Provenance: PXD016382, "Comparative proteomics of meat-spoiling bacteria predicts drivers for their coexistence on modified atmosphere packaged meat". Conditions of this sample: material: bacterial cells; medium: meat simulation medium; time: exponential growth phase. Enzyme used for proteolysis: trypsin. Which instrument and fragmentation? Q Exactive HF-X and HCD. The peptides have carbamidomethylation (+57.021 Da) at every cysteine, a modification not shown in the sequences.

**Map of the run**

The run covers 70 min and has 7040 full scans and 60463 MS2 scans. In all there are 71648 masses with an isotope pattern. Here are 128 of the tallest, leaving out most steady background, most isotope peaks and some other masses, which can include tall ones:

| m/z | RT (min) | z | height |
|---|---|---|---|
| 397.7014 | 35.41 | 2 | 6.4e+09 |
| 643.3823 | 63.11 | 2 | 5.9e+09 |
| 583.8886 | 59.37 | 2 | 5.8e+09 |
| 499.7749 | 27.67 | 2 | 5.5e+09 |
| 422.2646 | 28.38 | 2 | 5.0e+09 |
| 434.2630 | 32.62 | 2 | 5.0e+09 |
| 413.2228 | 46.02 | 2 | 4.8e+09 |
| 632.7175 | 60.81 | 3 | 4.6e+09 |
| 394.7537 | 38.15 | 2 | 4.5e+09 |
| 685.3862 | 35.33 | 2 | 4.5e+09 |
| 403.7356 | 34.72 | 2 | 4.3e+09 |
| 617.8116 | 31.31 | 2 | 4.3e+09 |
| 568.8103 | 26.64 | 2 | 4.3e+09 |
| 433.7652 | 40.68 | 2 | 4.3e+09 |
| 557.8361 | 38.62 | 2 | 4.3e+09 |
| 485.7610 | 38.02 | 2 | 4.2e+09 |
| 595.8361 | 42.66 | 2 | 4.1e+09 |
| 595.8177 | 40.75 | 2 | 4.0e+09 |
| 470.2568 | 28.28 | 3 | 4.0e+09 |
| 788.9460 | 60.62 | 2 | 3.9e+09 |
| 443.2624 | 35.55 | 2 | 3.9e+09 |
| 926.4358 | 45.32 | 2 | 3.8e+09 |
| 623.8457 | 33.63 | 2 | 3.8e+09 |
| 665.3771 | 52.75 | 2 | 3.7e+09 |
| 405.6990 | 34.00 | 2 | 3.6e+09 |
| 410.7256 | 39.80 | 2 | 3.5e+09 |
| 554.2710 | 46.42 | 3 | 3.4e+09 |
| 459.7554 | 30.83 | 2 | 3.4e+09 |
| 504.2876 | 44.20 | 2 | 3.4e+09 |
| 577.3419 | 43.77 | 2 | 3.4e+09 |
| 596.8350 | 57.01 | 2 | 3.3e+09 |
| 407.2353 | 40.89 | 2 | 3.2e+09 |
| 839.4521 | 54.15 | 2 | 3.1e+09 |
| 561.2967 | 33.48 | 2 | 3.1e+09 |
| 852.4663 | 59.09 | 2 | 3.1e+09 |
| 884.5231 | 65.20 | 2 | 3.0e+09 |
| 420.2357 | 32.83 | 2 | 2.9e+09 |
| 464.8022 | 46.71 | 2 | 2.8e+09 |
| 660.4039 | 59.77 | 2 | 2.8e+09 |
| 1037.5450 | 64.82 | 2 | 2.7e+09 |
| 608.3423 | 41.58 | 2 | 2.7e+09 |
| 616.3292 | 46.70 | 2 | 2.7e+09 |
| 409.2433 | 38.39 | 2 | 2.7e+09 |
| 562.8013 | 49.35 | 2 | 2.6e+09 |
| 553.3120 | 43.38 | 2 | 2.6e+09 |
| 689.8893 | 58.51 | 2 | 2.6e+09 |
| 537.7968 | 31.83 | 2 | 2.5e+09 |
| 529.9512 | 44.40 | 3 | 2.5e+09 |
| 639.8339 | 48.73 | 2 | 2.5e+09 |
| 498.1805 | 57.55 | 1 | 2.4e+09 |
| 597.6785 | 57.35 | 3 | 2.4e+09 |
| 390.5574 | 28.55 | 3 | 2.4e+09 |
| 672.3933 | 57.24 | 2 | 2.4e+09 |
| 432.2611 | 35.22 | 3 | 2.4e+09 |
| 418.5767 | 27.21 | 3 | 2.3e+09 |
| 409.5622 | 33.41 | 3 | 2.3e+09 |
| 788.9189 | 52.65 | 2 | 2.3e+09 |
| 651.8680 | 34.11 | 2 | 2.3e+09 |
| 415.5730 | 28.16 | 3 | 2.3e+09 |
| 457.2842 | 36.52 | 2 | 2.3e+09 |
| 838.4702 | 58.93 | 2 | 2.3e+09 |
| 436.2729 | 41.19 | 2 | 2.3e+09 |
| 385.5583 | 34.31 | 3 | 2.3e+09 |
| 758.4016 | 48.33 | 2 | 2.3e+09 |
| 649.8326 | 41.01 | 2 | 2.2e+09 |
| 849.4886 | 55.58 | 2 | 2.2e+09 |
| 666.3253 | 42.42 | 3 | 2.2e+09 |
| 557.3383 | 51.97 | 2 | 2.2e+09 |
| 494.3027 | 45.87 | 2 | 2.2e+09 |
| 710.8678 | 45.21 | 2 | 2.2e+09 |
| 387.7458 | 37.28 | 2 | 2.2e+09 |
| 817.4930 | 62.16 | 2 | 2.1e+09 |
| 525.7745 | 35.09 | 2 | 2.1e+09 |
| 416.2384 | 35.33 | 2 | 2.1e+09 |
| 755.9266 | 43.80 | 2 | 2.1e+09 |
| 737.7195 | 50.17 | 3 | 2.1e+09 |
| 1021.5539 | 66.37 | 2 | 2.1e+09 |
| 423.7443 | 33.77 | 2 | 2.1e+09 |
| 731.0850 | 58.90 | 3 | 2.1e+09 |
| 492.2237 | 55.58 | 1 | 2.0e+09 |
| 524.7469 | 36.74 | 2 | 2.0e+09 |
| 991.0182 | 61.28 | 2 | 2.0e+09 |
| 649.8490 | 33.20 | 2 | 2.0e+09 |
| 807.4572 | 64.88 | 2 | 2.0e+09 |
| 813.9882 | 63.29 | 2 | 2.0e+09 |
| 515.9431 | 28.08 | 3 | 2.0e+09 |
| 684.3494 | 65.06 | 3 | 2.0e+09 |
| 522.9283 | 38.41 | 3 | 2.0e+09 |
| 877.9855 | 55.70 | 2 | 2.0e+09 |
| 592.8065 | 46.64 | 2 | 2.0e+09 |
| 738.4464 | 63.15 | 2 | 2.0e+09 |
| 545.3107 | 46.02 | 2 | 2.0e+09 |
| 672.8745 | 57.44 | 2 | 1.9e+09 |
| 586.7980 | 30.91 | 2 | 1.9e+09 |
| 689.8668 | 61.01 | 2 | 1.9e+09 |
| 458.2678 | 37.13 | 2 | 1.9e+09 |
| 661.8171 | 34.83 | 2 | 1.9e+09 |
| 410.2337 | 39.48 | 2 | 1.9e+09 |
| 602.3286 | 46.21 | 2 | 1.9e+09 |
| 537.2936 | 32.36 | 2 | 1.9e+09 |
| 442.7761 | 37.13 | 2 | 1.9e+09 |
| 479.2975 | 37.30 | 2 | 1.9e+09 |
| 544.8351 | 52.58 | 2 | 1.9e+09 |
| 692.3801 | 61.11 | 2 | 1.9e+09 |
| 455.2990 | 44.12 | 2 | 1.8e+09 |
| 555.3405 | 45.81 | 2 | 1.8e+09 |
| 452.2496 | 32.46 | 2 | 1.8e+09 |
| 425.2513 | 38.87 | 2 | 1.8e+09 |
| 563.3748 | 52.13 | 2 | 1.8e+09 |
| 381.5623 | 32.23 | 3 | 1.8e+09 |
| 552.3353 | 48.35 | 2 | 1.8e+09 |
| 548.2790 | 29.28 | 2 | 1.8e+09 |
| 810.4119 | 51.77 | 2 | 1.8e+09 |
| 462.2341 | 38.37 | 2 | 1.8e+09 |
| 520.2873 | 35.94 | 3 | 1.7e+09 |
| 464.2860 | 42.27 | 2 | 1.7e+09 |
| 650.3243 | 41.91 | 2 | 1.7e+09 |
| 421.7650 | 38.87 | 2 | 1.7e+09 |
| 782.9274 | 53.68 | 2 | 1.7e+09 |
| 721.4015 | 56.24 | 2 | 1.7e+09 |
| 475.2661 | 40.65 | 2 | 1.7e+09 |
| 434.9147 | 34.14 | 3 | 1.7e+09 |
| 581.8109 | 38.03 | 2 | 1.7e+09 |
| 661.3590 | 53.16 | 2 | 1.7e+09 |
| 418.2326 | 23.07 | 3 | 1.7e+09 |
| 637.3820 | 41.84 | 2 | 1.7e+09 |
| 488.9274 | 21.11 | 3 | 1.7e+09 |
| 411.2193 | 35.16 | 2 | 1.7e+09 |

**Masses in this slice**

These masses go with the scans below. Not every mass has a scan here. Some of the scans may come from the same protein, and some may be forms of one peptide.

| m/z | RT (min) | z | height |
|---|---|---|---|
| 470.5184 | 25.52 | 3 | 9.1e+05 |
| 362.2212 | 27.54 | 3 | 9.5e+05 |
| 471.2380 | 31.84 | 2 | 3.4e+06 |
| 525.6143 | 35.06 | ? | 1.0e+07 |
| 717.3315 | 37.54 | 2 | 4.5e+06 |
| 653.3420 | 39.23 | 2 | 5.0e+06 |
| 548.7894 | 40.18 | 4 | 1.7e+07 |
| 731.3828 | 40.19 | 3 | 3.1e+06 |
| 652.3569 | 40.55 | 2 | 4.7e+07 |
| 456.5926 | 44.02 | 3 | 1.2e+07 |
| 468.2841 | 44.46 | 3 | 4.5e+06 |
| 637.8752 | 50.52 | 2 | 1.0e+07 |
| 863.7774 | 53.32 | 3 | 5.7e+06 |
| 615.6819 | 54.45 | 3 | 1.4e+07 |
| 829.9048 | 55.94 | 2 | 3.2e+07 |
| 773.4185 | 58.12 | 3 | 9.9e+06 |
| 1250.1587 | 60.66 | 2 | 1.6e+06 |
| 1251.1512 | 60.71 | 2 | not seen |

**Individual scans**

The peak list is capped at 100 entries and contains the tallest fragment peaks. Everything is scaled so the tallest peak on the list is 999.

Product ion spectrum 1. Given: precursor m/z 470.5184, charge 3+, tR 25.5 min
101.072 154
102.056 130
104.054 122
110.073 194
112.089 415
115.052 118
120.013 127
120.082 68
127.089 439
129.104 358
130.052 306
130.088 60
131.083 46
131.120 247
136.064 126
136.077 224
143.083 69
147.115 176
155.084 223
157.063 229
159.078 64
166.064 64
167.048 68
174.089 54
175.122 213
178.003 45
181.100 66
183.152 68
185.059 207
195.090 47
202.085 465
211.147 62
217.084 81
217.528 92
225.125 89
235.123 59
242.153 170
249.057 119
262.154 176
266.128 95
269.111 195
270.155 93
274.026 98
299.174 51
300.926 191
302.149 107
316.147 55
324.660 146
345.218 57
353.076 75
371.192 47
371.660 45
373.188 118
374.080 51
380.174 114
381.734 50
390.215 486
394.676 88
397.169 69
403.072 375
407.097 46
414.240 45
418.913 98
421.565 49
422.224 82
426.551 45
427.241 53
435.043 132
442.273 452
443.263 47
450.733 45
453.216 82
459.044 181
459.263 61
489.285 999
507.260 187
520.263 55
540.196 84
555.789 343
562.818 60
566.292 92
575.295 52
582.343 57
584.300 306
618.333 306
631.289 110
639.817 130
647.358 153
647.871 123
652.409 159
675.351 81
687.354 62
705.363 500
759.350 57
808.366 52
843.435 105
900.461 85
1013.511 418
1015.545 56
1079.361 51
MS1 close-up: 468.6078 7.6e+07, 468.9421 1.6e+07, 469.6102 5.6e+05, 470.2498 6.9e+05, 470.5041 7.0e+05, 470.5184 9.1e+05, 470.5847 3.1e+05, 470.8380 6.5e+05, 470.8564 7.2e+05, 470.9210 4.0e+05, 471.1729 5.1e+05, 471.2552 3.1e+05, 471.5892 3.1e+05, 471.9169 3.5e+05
Sequences that fit: no peptide assigned

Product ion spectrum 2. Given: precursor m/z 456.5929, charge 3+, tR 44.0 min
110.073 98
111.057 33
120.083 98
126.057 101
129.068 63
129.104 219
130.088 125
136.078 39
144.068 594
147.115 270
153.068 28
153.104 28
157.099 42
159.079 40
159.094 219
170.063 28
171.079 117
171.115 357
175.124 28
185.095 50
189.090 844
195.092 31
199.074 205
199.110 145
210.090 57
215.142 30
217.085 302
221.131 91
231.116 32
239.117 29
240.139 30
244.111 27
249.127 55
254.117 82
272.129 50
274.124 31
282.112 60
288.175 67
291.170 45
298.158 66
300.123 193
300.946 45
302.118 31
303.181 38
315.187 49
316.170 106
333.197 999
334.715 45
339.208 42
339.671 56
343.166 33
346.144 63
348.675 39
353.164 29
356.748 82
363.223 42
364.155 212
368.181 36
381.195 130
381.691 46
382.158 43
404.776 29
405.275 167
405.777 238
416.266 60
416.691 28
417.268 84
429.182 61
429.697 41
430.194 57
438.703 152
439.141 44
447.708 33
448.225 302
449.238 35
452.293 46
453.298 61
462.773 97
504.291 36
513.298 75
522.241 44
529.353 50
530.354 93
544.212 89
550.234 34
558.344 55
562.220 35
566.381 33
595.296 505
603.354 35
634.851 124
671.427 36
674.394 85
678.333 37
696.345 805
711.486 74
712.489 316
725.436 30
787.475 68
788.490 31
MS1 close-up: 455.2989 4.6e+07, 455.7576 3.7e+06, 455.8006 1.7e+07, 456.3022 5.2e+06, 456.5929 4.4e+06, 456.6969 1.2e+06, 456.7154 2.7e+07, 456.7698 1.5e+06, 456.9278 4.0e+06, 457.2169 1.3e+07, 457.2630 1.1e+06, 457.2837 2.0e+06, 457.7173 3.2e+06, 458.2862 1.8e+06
Sequences that fit:
1) VGWTHLAVNVGSK (fairly confident, 90%)
Peaks accounted for:
- y1, 147.115
- imm(W), 159.094
- a2, 129.104
- y1-NH3, 130.088
- y12²⁺, 634.851
- imm(H), 110.073
- y9²⁺, 462.773
- y7, 674.394
- y10²⁺, 513.298
- y8, 787.475
- a3, 315.187
- y3, 291.170
- b2, 157.099
- y10-H2O²⁺, 504.291
- y6, 603.354

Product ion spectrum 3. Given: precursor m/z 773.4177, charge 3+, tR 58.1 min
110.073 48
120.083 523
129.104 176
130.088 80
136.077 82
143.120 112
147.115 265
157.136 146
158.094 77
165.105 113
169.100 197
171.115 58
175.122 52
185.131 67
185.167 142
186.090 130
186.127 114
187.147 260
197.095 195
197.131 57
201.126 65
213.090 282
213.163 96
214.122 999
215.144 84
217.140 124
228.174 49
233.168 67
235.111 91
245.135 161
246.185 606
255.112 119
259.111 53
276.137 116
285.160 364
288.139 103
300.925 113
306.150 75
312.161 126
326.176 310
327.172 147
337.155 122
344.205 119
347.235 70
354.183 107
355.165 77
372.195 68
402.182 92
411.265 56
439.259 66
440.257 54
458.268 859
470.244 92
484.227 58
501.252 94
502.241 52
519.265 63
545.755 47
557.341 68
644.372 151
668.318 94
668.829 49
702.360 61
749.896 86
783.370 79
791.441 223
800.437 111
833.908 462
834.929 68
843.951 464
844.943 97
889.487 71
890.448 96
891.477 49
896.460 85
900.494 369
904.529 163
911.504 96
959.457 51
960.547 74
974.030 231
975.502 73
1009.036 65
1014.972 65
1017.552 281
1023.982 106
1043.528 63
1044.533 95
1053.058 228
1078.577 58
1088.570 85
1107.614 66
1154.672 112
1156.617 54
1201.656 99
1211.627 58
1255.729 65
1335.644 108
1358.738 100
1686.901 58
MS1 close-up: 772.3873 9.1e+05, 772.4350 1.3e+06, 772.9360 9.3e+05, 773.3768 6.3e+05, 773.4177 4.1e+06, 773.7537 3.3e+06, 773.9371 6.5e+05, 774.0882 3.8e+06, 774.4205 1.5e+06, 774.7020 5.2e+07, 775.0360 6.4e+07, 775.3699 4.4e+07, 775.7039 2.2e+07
Sequences that fit:
1) VNASFISTNETHLLFSVPDVK (confident, 99%)
Peaks accounted for:
- b2, 214.122
- y4, 458.268
- y2, 246.185
- imm(F), 120.083
- y15²⁺, 843.951
- y16²⁺, 900.494
- b3, 285.160
- internal PD, 213.090
- y18²⁺, 1017.552
- y1, 147.115
- y17²⁺, 974.030
- y19²⁺, 1053.058
- y7, 791.441
- b2-NH3, 197.095
- y1-H2O, 129.104
- y8, 904.529
- y6, 644.372
- internal NA, 186.090
- internal VPD, 312.161
- a2, 186.127
- y10, 1154.672
- y14²⁺, 800.437
- b4-H2O, 354.183
- internal ASF-H2O, 288.139
- b5-H2O, 501.252
- internal SF, 235.111
- y1-NH3, 130.088
- b4-NH3, 355.165
- internal NA-CO, 158.094
- internal ASF, 306.150
- y5, 557.341
- b4, 372.195
- internal IS, 201.126
- y11, 1255.729
- y18-NH3²⁺, 1009.036
- b5, 519.265
- b7-NH3, 702.360
- y15, 1686.901
- internal VP, 197.131
- y4-H2O, 440.257
- b5-NH3, 502.241
- y2-H2O, 228.174
- imm(H), 110.073

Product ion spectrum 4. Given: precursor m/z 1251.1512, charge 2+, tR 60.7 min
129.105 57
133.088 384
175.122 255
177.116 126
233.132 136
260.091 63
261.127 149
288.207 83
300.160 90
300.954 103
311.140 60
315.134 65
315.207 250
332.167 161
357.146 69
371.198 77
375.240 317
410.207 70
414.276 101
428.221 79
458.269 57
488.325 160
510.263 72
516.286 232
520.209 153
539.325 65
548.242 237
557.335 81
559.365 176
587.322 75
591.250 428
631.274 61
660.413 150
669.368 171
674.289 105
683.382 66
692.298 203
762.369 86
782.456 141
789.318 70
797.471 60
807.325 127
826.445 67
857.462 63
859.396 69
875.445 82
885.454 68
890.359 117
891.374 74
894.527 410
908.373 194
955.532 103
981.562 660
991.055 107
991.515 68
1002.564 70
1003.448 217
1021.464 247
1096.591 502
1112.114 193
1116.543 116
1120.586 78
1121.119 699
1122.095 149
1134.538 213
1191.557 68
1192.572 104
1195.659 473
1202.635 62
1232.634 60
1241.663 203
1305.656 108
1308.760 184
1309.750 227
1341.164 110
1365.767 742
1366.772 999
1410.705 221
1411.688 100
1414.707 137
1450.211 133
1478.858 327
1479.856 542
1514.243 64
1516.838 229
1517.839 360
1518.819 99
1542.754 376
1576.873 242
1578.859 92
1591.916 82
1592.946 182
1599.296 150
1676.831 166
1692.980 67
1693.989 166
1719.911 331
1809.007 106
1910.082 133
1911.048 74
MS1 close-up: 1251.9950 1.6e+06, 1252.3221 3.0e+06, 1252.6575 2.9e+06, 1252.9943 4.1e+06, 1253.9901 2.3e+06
Sequences that fit:
1) SGDPYATDTLLGLVDSPHTALSLR via the M+2 peak (fairly confident, 90%)
Peaks accounted for:
- y13 isotope, 1366.772
- y13, 1365.767
- y9, 981.562
- y14 isotope, 1479.856
- y10, 1096.591
- y11, 1195.659
- b6, 591.250
- y8, 894.527
- y14, 1478.858
- y3, 375.240
- y1, 175.122
- b10, 1021.464
- internal PYATD, 548.242
- b10-H2O, 1003.448
- b11, 1134.538
- b7, 692.298
- b9, 908.373
- y21-NH3²⁺, 1112.114
- y5, 559.365
- y16 isotope, 1693.989
- internal PYA, 332.167
- y4, 488.325
- b5, 520.209
- y6, 660.413
- b8, 807.325
- b9-H2O, 890.359
- b11-H2O, 1116.543
- b7-H2O, 674.289
- y2, 288.207
- b8-H2O, 789.318
- b4, 357.146
- b12, 1191.557
- y16, 1692.980
- y13²⁺, 683.382
- b3, 260.091
- y7, 797.471

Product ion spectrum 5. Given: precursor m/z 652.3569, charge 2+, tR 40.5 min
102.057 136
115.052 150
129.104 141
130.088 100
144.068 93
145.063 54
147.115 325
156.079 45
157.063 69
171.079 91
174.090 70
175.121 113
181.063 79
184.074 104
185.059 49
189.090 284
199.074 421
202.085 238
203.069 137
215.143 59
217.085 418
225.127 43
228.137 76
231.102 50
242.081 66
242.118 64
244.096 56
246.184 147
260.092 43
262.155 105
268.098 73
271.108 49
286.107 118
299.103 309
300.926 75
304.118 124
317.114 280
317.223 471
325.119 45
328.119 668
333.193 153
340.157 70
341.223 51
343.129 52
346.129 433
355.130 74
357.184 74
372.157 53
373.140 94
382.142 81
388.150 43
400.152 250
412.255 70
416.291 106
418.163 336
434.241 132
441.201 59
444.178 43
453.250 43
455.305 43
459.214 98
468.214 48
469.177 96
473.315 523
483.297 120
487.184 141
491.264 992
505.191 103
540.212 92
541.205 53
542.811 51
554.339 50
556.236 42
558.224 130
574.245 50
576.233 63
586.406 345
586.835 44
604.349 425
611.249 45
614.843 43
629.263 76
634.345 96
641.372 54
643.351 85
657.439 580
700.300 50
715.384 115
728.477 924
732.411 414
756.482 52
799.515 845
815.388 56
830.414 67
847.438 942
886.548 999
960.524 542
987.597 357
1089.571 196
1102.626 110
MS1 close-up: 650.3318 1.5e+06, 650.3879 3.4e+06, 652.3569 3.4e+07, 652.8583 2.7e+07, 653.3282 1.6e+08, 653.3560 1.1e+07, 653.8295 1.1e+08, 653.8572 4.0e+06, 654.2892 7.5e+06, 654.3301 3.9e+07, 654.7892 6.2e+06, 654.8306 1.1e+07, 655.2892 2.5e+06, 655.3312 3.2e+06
Sequences that fit:
1) GGSDTSAAALGVAVK (confident, 99%)
Peaks accounted for:
- y10, 886.548
- y8, 728.477
- y9, 799.515
- y7, 657.439
- y5, 473.315
- y3, 317.223
- y11, 987.597
- y6, 586.406
- b5, 418.163
- y1, 147.115
- b4-H2O, 299.103
- internal TS, 189.090
- b4, 317.114
- b5-H2O, 400.152
- b3, 202.085
- b2, 115.052
- y2, 246.184
- y1-H2O, 129.104
- b6-H2O, 487.184
- internal SD, 203.069
- b7-H2O, 558.224
- internal SDT, 304.118
- internal SDT-H2O, 286.107
- y12, 1102.626
- y4, 416.291
- b3-H2O, 184.074
- b6, 505.191
- y1-NH3, 130.088
- internal TS-H2O, 171.079
- precursor-H2O²⁺, 643.351
- internal GVA, 228.137
- b8-H2O, 629.263
- a3, 174.090
- internal GSD-H2O, 242.081
- b7, 576.233
- internal GS, 145.063
- y12-H2O²⁺, 542.811
- internal ALGV, 341.223
- b9-H2O, 700.300
- internal SD-H2O, 185.059
- internal GSD, 260.092
- y14-H2O²⁺, 614.843
Another precursor seems to contribute: DTELDQLGTASR (2+), giving y1 175.121, b2 217.085, y2 262.155, y3 333.193, b3 346.129, y4 434.241, b4 459.214, y5 491.264, b5 574.245, y6 604.349, y7 732.411, b7 815.388, y8 847.438, y9 960.524, y10 1089.571

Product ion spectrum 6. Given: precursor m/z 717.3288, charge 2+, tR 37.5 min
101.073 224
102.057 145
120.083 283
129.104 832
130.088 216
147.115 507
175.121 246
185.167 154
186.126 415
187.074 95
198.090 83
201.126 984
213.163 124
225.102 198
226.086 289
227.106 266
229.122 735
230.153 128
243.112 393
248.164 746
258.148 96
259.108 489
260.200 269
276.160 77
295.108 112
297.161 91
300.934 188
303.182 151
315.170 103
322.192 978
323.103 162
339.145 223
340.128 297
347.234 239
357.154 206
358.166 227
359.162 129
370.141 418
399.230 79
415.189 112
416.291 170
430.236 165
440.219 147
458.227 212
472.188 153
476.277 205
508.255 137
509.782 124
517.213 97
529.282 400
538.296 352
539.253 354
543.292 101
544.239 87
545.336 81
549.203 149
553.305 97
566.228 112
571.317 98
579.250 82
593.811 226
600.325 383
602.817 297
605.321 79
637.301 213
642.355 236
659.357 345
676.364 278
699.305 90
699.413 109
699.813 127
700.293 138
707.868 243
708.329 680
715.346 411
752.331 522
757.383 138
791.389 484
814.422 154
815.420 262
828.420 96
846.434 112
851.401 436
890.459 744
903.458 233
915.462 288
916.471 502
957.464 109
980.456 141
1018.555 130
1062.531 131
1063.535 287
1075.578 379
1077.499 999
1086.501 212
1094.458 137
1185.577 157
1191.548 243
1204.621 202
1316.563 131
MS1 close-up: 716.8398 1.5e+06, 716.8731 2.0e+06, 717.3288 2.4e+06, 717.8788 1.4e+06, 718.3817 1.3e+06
Sequences that fit:
1) QNNPEVDEADFR (confident, 99%)
Peaks accounted for:
- y9, 1077.499
- y2, 322.192
- precursor-H2O²⁺, 708.329
- y6, 752.331
- y7, 851.401
- b2, 243.112
- y9²⁺, 539.253
- b3-NH3, 340.128
- b2-NH3, 226.086
- imm(F), 120.083
- y1, 175.121
- y10, 1191.548
- a1, 101.073
- b3-H2O, 339.145
- y5, 637.301
- b3, 357.154
- b2-H2O, 225.102
- internal NPEV, 440.219
- imm(E), 102.057
- y4, 508.255
- b10-H2O, 1094.458
- b5-NH3, 566.228
Another precursor seems to contribute: DLEGKVDAEEVTK (2+), giving y1 147.115, b2 229.122, y2 248.164, y3 347.234, b3 358.166, b4 415.189, y4 476.277, y5 605.321, b6 642.355, y6 676.364, b7 757.383, y7 791.389, b8 828.420, y8 890.459, b9 957.464, y9 1018.555, y10 1075.578, b11 1185.577, y11 1204.621

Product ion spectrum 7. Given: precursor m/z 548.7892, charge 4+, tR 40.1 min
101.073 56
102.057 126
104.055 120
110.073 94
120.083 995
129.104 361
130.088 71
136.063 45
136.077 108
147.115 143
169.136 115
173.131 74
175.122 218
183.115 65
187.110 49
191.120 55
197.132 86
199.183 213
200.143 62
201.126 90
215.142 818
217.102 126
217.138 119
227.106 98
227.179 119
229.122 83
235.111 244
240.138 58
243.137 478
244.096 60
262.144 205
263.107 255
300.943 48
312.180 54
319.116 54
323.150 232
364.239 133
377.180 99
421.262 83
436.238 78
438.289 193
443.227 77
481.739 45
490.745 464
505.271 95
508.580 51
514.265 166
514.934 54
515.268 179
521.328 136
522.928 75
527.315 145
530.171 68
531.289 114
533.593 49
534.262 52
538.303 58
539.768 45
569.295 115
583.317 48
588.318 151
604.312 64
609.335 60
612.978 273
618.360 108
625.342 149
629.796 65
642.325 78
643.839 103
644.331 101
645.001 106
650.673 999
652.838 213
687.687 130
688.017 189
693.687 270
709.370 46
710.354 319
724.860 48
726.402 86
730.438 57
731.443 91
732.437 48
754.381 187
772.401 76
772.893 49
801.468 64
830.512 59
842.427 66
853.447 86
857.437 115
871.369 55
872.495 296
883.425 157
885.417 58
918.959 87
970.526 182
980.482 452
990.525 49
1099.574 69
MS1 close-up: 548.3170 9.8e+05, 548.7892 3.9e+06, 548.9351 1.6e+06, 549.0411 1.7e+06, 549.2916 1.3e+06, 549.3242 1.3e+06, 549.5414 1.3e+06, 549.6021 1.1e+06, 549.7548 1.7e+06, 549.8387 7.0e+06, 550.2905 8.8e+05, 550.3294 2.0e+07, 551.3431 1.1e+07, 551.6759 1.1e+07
Sequences that fit:
1) LELMTRPENKPEESSLYR (confident, 99%)
Peaks accounted for:
- y16³⁺, 650.673
- a2, 215.142
- b2, 243.137
- y8²⁺, 490.745
- y8, 980.482
- y15³⁺, 612.978
- y17³⁺, 693.687
- y1, 175.122
- y6, 754.381
- b8, 970.526
- y7, 883.425
- b5, 588.318
- y5, 625.342
- imm(E), 102.057
- imm(M), 104.055
- y14³⁺, 569.295
- imm(Y), 136.077
- y15²⁺, 918.959
- y14²⁺, 853.447
- b6-H2O, 726.402
- y4, 538.303
- b9-NH3²⁺, 534.262
- y12²⁺, 724.860
- y8-H2O²⁺, 481.739

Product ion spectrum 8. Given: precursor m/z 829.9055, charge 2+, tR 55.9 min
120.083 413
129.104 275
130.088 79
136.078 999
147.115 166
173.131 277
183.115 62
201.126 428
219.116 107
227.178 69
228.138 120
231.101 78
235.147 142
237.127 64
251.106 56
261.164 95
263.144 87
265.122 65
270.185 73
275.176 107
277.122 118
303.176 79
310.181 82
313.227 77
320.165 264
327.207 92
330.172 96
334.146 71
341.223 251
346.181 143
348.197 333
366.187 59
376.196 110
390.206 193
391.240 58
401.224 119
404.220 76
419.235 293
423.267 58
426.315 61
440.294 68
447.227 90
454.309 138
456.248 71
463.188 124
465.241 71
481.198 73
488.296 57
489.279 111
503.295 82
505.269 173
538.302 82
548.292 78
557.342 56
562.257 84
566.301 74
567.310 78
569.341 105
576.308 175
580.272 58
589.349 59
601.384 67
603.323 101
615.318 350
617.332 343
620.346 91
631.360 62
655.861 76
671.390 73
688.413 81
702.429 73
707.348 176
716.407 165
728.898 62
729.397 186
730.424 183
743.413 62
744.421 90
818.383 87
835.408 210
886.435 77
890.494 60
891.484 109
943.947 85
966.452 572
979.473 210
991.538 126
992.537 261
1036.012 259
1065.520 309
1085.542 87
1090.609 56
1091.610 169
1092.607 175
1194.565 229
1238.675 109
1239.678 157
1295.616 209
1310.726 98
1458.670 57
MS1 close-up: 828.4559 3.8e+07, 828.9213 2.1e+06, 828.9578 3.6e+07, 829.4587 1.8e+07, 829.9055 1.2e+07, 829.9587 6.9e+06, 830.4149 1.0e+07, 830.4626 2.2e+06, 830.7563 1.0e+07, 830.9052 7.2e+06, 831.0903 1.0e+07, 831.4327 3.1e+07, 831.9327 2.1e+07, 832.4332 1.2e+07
Sequences that fit:
1) ISYTEVMQMATEGAK (confident, 99%)
Peaks accounted for:
- imm(Y), 136.078
- y9, 966.452
- b2, 201.126
- y10, 1065.520
- a2, 173.131
- y1-H2O, 129.104
- y11, 1194.565
- y8, 835.408
- y12, 1295.616
- y7, 707.348
- y6, 576.308
- y5, 505.269
- y1, 147.115
- b3-H2O, 346.181
- y3, 275.176
- internal TEV, 330.172
- b4-H2O, 447.227
- y8-NH3, 818.383
- y1-NH3, 130.088
- y4, 404.220
- internal SYTE, 481.198
- b4, 465.241
- b2-H2O, 183.115
- y13, 1458.670
Another precursor seems to contribute: SLFAFVTFKPQNEK (2+), giving b3 348.197, y3 390.206, b4 419.235, b5 566.301, y5 615.318, y6 743.413, y8 991.538, y9 1090.609

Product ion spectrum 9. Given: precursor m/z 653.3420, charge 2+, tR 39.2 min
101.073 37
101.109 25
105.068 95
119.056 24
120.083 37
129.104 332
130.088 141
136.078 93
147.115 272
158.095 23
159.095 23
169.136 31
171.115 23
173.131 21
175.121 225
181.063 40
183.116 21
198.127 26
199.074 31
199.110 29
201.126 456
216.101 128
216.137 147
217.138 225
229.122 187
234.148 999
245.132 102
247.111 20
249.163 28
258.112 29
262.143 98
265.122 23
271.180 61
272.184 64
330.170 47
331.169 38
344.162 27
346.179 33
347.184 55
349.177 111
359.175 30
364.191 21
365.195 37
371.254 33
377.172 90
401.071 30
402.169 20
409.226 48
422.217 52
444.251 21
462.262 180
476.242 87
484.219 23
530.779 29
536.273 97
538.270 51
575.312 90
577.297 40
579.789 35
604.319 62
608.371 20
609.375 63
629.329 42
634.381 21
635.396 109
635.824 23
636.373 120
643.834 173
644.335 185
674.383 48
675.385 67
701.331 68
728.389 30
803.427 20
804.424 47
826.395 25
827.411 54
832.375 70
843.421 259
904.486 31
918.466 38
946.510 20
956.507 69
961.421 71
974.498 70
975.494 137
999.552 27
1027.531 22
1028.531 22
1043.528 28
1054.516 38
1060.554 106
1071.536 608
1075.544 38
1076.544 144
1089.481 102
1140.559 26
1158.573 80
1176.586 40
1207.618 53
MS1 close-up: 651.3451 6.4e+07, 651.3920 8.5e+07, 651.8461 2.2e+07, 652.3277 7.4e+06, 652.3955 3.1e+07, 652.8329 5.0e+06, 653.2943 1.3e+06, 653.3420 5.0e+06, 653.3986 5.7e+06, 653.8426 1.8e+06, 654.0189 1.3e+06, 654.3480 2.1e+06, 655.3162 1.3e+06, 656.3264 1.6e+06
Sequences that fit: unknown

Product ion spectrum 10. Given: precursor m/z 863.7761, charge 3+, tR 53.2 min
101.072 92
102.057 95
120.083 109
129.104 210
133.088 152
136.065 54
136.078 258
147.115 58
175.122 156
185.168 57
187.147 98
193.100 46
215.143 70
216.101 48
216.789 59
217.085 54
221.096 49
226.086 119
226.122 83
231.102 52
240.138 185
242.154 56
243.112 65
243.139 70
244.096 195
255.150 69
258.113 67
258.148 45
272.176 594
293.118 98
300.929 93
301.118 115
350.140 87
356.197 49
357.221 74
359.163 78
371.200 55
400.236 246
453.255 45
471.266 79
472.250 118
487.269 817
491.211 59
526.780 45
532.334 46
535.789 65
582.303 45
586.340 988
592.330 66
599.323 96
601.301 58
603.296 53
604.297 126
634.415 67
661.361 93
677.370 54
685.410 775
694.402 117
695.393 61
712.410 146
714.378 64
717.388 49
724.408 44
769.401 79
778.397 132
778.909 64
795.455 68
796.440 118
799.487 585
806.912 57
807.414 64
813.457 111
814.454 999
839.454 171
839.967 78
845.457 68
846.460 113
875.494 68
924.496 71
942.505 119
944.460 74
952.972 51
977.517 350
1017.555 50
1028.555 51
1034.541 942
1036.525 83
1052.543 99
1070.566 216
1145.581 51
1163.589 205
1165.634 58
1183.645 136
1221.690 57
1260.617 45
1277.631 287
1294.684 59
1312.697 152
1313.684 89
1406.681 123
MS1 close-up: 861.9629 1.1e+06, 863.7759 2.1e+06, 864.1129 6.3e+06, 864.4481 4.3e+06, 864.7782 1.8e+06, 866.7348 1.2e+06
Sequences that fit:
1) EKVNQLTEQLENEGYEVVSQPR (confident, 99%)
Peaks accounted for:
- y7, 814.454
- y5, 586.340
- y9, 1034.541
- y4, 487.269
- y6, 685.410
- y2, 272.176
- y8, 977.517
- y11, 1277.631
- imm(Y), 136.078
- y3, 400.236
- b9, 1070.566
- y10, 1163.589
- internal EN, 244.096
- b2-H2O, 240.138
- y1, 175.122
- b11, 1312.697
- b6, 712.410
- b10, 1183.645
- b13²⁺, 778.397
- y12, 1406.681
- b8, 942.505
- internal EN-H2O, 226.086
- y7-H2O, 796.440
- internal QLTE, 472.250
- b6-H2O, 694.402
- internal NEG, 301.118
- b7, 813.457
- b9-H2O, 1052.543
- internal YE, 293.118
- internal LT-CO, 187.147
- b5, 599.323
- a1, 102.057
- imm(Q), 101.072
- internal EGY, 350.140
- internal QP, 226.122
- b4, 471.266
- internal TEQ, 359.163
- b3, 357.221
- b8-H2O, 924.496
- internal LE, 243.139
- internal LT, 215.143
- y2-NH3, 255.150
- b7-H2O, 795.455
- internal EQ, 258.113
- b10²⁺, 592.330
- b9²⁺, 535.789
- internal NQ, 243.112
- b14²⁺ isotope, 807.414
- b11-H2O, 1294.684
- b10-H2O, 1165.634
- b14²⁺, 806.912
- internal QL, 242.154
- internal EQL, 371.200
- internal TE, 231.102
- y10-H2O, 1145.581
- b16²⁺, 952.972
- internal NQL, 356.197
- internal GY, 221.096
- internal SQ, 216.101
- internal GY-CO, 193.100
- b2, 258.148
- y10²⁺, 582.303
- b9-H2O²⁺, 526.780
- b4-H2O, 453.255
- y11-NH3, 1260.617

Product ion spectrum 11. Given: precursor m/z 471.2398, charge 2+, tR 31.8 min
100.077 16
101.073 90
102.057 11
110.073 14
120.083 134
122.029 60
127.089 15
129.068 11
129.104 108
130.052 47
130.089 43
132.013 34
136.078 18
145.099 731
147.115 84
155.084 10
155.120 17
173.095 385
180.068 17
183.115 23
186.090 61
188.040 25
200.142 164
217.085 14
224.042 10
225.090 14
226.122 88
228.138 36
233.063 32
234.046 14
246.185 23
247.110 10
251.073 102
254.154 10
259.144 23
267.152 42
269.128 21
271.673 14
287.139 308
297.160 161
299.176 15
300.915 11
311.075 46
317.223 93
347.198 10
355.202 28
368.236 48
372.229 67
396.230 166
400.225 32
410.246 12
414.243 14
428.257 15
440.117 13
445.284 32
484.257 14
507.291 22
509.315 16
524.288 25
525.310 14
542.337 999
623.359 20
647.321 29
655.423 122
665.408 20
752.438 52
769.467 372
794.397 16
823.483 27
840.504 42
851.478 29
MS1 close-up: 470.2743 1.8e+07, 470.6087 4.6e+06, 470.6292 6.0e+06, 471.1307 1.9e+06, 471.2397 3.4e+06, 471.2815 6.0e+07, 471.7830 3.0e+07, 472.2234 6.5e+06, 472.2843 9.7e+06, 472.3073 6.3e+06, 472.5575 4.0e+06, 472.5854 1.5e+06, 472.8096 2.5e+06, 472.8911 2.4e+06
Sequences that fit:
1) FFYHAEK (fairly confident, 90%)
Peaks accounted for:
- imm(F), 120.083
- y1-H2O, 129.104
- y1, 147.115
- y1-NH3, 130.089
- a2, 267.152
- y5, 647.321
- imm(Y), 136.078
- y6, 794.397
- y4, 484.257
- imm(H), 110.073
- imm(E), 102.057
- y3, 347.198
Another precursor seems to contribute: TANIPQAVK (2+), giving b2 173.095, y2 246.185, b3 287.139, y3 317.223, b4 400.225, y4 445.284, y5 542.337, y6 655.423, y7 769.467, y8 840.504

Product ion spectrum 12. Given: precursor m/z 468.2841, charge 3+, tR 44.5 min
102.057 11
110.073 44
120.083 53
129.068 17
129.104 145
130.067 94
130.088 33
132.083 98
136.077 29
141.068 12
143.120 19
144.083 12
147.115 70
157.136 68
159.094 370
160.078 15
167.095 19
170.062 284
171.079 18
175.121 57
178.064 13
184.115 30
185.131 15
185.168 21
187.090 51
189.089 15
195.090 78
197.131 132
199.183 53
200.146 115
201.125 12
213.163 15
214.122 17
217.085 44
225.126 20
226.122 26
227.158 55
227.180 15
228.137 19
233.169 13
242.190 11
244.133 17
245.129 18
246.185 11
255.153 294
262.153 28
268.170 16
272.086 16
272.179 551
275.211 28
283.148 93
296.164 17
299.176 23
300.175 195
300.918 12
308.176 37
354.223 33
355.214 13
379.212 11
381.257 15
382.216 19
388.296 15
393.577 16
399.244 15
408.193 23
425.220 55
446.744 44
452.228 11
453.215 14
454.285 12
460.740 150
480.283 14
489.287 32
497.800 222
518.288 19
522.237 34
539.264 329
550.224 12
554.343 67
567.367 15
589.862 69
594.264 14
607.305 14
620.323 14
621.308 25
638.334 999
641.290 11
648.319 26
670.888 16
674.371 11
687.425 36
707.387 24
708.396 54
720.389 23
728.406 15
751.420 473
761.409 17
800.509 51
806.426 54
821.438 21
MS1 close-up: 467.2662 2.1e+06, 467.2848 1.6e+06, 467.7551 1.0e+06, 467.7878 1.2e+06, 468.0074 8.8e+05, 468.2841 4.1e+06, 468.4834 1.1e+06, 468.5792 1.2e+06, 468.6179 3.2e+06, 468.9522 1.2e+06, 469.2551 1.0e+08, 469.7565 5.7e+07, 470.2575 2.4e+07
Sequences that fit:
1) [Gln->pyro-Glu]-QLAIGHINNALKK (fairly confident, 90%)
Peaks accounted for:
- y9²⁺, 497.800
- y1-H2O, 129.104
- a2, 197.131
- y1, 147.115
- y11²⁺, 589.862
- y10²⁺, 554.343
- y7, 800.509
- imm(H), 110.073
- y6, 687.425
- y1-NH3, 130.088
- y9-NH3²⁺, 489.287
- y2, 275.211
- b2, 225.126
- b3, 296.164
- y11³⁺, 393.577
- a3, 268.170
- y3, 388.296
Another precursor seems to contribute: WLVNYSR (2+), giving y1 175.121, y2 262.153, b2 300.175, b3 399.244, y3 425.220, y4 539.264, y5 638.334, y6 751.420

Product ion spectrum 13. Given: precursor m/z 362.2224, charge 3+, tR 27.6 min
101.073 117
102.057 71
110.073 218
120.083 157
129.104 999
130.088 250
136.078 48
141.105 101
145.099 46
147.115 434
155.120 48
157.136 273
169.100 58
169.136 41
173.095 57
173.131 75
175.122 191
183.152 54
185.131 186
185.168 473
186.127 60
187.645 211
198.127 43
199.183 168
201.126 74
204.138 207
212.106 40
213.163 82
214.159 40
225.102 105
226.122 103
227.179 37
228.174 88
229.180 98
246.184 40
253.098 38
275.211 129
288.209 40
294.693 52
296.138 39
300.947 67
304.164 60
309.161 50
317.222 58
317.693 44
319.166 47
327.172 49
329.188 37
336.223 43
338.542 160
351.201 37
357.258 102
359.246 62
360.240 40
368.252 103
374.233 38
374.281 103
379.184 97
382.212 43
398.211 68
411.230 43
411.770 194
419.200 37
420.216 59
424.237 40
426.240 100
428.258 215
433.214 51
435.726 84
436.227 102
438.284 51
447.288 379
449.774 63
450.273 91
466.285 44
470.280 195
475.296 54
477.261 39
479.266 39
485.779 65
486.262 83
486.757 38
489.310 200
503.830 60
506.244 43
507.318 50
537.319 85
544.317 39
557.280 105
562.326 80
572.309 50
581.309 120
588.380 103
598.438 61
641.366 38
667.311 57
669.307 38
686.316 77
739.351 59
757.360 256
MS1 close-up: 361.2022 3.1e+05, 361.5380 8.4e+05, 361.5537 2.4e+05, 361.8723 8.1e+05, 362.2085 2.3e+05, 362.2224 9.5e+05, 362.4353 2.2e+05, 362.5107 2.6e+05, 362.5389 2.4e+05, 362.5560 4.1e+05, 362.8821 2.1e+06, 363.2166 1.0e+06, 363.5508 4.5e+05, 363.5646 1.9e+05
Sequences that fit:
1) APQTVVDVKK (confident, 99%)
Peaks accounted for:
- y1-H2O, 129.104
- y1, 147.115
- y1-NH3, 130.088
- y3²⁺, 187.645
- y4, 489.310
- y9³⁺, 338.542
- y2, 275.211
- imm(Q), 101.073
- y5, 588.380
- y3, 374.281
- y3-NH3, 357.258
- a2, 141.105
- y8-NH3²⁺, 450.273
- b4, 398.211
- y8-H2O²⁺, 449.774
- b2, 169.100
- y5²⁺, 294.693
- b5-H2O, 479.266
Another precursor seems to contribute: VIIAEHTDGK (3+), giving y2 204.138, b2 213.163, y3 319.166, y4 420.216, y5 557.280, y6 686.316, y7 757.360

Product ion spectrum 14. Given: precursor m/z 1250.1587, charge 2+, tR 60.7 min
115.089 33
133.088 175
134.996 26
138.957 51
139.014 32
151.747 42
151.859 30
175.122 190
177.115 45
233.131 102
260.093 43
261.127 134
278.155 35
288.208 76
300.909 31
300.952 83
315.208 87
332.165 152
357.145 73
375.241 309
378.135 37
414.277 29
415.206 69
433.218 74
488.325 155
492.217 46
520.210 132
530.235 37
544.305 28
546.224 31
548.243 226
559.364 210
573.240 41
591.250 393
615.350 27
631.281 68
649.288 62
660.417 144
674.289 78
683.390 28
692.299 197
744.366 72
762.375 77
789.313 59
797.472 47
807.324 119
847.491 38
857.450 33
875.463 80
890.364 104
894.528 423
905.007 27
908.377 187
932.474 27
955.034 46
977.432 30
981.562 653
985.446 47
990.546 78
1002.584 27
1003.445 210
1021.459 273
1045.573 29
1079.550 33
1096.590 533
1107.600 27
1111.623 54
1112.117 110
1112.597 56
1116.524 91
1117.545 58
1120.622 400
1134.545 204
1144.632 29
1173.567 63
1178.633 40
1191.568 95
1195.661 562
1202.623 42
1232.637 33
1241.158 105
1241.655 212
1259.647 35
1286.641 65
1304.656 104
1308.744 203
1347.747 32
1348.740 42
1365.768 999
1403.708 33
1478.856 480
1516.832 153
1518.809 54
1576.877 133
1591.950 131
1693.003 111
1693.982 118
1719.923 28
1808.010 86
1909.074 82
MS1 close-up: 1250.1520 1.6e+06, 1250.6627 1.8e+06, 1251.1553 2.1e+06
Sequences that fit:
1) SGDPYATDTLLGLVDSPHTALSLR (confident, 99%)
Peaks accounted for:
- y13, 1365.768
- y9, 981.562
- y11, 1195.661
- y10, 1096.590
- y14, 1478.856
- y8, 894.528
- y21²⁺, 1120.622
- b6, 591.250
- y3, 375.241
- b10, 1021.459
- internal PYATD, 548.243
- precursor-NH3²⁺, 1241.655
- y5, 559.364
- b10-H2O, 1003.445
- b11, 1134.545
- y12, 1308.744
- b7, 692.299
- y1, 175.122
- b9, 908.377
- y4, 488.325
- internal PYA, 332.165
- y6, 660.417
- internal PY, 261.127
- b5, 520.210
- y15, 1591.950
- b8, 807.324
- y16, 1693.003
- y21-NH3²⁺, 1112.117
- precursor-H2O²⁺, 1241.158
- b9-H2O, 890.364
- b13, 1304.656
- internal PY-CO, 233.131
- b12, 1191.568
- b11-H2O, 1116.524
- y17, 1808.010
- y18, 1909.074
- b7-H2O, 674.289
- y19²⁺, 990.546
- y2, 288.208
- internal PYAT, 433.218
- b4, 357.145
- b13-H2O, 1286.641
- b12-H2O, 1173.567
- internal PYATDT, 649.288
- b8-H2O, 789.313
- y21-H2O²⁺, 1111.623
- y7, 797.472
- y18²⁺, 955.034
- a5, 492.217
- b3, 260.093
- y13-NH3, 1348.740
- b6-H2O, 573.240
- y11-NH3, 1178.633
- b14, 1403.708
- y10-NH3, 1079.550
- y13-H2O, 1347.747
- y13²⁺, 683.390

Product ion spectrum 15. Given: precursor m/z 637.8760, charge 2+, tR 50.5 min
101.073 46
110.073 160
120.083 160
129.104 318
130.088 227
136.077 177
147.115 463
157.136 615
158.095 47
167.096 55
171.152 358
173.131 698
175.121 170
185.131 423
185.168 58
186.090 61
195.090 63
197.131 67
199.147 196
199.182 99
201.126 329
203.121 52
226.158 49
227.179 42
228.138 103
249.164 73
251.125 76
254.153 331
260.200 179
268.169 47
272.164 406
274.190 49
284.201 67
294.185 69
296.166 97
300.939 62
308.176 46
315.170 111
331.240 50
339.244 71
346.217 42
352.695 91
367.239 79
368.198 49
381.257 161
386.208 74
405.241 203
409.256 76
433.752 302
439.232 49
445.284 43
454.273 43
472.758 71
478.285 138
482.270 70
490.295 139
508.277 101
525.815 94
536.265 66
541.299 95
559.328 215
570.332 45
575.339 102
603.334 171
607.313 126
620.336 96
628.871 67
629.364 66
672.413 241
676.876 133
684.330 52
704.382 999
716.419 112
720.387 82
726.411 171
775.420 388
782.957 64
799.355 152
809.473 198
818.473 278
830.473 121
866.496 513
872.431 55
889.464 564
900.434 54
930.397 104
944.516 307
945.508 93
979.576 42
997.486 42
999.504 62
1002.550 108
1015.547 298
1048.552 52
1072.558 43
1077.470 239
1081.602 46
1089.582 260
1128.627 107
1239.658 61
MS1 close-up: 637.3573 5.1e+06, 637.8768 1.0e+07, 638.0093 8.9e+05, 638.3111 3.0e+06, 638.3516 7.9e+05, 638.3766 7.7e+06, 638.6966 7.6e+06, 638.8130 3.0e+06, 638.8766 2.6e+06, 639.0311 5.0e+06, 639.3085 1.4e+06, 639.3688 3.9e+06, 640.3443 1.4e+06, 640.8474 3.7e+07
Relative to scan 12, this peptide measures about 128.09 Da lighter. The peaks in common include that scan's b3 and y1. Shifted by that mass, divided by the ion's charge: scan 12's y3 to 260.200 (y2 here), y6 to 559.328 (y5 here), y7 to 672.413 (y6 here), y9²⁺ to 433.752 (y8²⁺ here), y10²⁺ to 490.295 (y9²⁺ here).
Sequences that fit:
1) [Gln->pyro-Glu]-QLAIGHINNALK (confident, 99%)
Peaks accounted for:
- y8, 866.496
- y1, 147.115
- y1-H2O, 129.104
- b9, 944.516
- y8²⁺, 433.752
- b10, 1015.547
- y6, 672.413
- y1-NH3, 130.088
- y5, 559.328
- y7²⁺, 405.241
- y7, 809.473
- y2, 260.200
- b6, 603.334
- imm(H), 110.073
- y9²⁺, 490.295
- b7, 716.419
- b11, 1128.627
- a6, 575.339
- b10²⁺, 508.277
- b3, 296.166
- y10²⁺, 525.815
- b9²⁺, 472.758
- a2, 197.131
- precursor-H2O²⁺, 628.871
- precursor-NH3²⁺, 629.364
- y3, 331.240
- a3, 268.169
- imm(Q), 101.073
- internal IGH, 308.176
- y4, 445.284
- y9, 979.576
Another precursor seems to contribute: VVFMDSSTDFK (2+), giving b2 199.147, y2 294.185, b3 346.217, y6 684.330, y7 799.355, y8 930.397, y9 1077.470

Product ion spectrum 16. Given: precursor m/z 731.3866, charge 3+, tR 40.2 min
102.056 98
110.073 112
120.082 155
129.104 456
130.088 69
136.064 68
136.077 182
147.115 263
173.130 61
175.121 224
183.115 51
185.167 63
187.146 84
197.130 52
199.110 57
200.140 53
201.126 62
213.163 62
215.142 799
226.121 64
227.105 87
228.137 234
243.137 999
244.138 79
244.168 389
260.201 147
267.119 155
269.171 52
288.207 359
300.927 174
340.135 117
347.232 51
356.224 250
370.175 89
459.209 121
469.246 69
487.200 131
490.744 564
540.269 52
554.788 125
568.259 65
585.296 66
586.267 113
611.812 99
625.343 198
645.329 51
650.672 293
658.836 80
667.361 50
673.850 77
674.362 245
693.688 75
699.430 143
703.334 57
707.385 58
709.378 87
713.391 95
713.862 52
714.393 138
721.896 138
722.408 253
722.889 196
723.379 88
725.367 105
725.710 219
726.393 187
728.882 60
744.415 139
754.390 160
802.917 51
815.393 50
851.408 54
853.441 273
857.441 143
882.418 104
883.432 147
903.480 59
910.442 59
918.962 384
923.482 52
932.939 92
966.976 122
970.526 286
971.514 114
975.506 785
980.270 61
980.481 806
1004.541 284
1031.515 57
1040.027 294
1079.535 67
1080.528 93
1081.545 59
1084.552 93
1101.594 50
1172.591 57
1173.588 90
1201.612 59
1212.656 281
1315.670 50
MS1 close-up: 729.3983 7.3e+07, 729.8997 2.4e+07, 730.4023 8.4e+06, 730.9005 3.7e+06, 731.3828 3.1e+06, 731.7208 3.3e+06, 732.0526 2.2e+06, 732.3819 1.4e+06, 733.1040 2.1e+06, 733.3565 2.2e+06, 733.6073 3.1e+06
Same neutral mass as scan 7, at another charge and at about the same time. Recurring here: scan 7's y6, y7, y8, y8²⁺, y14²⁺, y15²⁺, y16³⁺ and y17³⁺.
Sequences that fit:
1) LELMTRPENKPEESSLYR (confident, 99%)
Peaks accounted for:
- b2, 243.137
- y8, 980.481
- a2, 215.142
- y16²⁺, 975.506
- y8²⁺, 490.744
- y15²⁺, 918.962
- y17²⁺, 1040.027
- y16³⁺, 650.672
- b10, 1212.656
- y14²⁺, 853.441
- b3, 356.224
- y1, 175.121
- precursor-NH3³⁺, 725.710
- y5, 625.343
- imm(Y), 136.077
- y6, 754.390
- y7, 883.432
- b6, 744.415
- y9²⁺, 554.788
- y10²⁺, 611.812
- imm(E), 102.056
- b9, 1084.552
- internal PE, 227.105
- y17³⁺, 693.688
- internal PENK, 469.246
- internal SL, 201.126
- internal SL-CO, 173.130
- y15-NH3²⁺, 910.442
- internal PE-CO, 199.110
- y17-NH3²⁺, 1031.515
- internal SL-H2O, 183.115
- y13²⁺, 802.917

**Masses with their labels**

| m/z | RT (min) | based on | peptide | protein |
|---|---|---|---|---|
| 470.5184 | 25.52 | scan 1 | not assigned | - |
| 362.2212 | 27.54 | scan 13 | APQTVVDVKK | Hydrolase (A0A291KI02) |
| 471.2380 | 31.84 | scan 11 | FFYHAEK | Hydrolase (A0A291KI02) |
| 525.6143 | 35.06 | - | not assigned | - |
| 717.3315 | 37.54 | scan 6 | QNNPEVDEADFR | Hydrolase (A0A291KI02) |
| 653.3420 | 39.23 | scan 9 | not assigned | - |
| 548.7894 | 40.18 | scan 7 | LELMTRPENKPEESSLYR | yyaH |
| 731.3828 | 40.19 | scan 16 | LELMTRPENKPEESSLYR | yyaH |
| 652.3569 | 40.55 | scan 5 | GGSDTSAAALGVAVK | Aspartokinase (A0A1D2LWU8) |
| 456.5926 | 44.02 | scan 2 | VGWTHLAVNVGSK | yyaH |
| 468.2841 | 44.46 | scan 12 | [Gln->pyro-Glu]-QLAIGHINNALKK | Aspartokinase (A0A1D2LWU8) |
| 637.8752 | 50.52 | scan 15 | [Gln->pyro-Glu]-QLAIGHINNALK | Aspartokinase (A0A1D2LWU8) |
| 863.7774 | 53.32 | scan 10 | EKVNQLTEQLENEGYEVVSQPR | yyaH |
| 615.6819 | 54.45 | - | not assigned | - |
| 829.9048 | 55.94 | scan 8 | ISYTEVMQMATEGAK | Aspartokinase (A0A1D2LWU8) |
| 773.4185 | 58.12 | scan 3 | VNASFISTNETHLLFSVPDVK | Aspartokinase (A0A1D2LWU8) |
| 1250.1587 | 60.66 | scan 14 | SGDPYATDTLLGLVDSPHTALSLR | Aspartokinase (A0A1D2LWU8) |
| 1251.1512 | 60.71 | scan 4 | SGDPYATDTLLGLVDSPHTALSLR via the M+2 peak | Aspartokinase (A0A1D2LWU8) |

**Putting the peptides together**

- Scans 2, 7, 10 and 16: 3 peptides of Glyoxalase (yyaH, A0A1D2LC77). These scans cover residues 52-104 of its 127 residues.
- Scans 3, 4, 5, 8, 12, 14 and 15: 6 peptides of Aspartokinase (CNY62_12435, A0A1D2LWU8). These scans cover residues 20-32, 46-69, 157-171, 201-215 and 298-318 of its 404 residues.
- Scans 6, 11 and 13: 3 peptides of Hydrolase (CNY62_09670, A0A291KI02). These scans cover residues 56-65 and 609-627 of its 712 residues.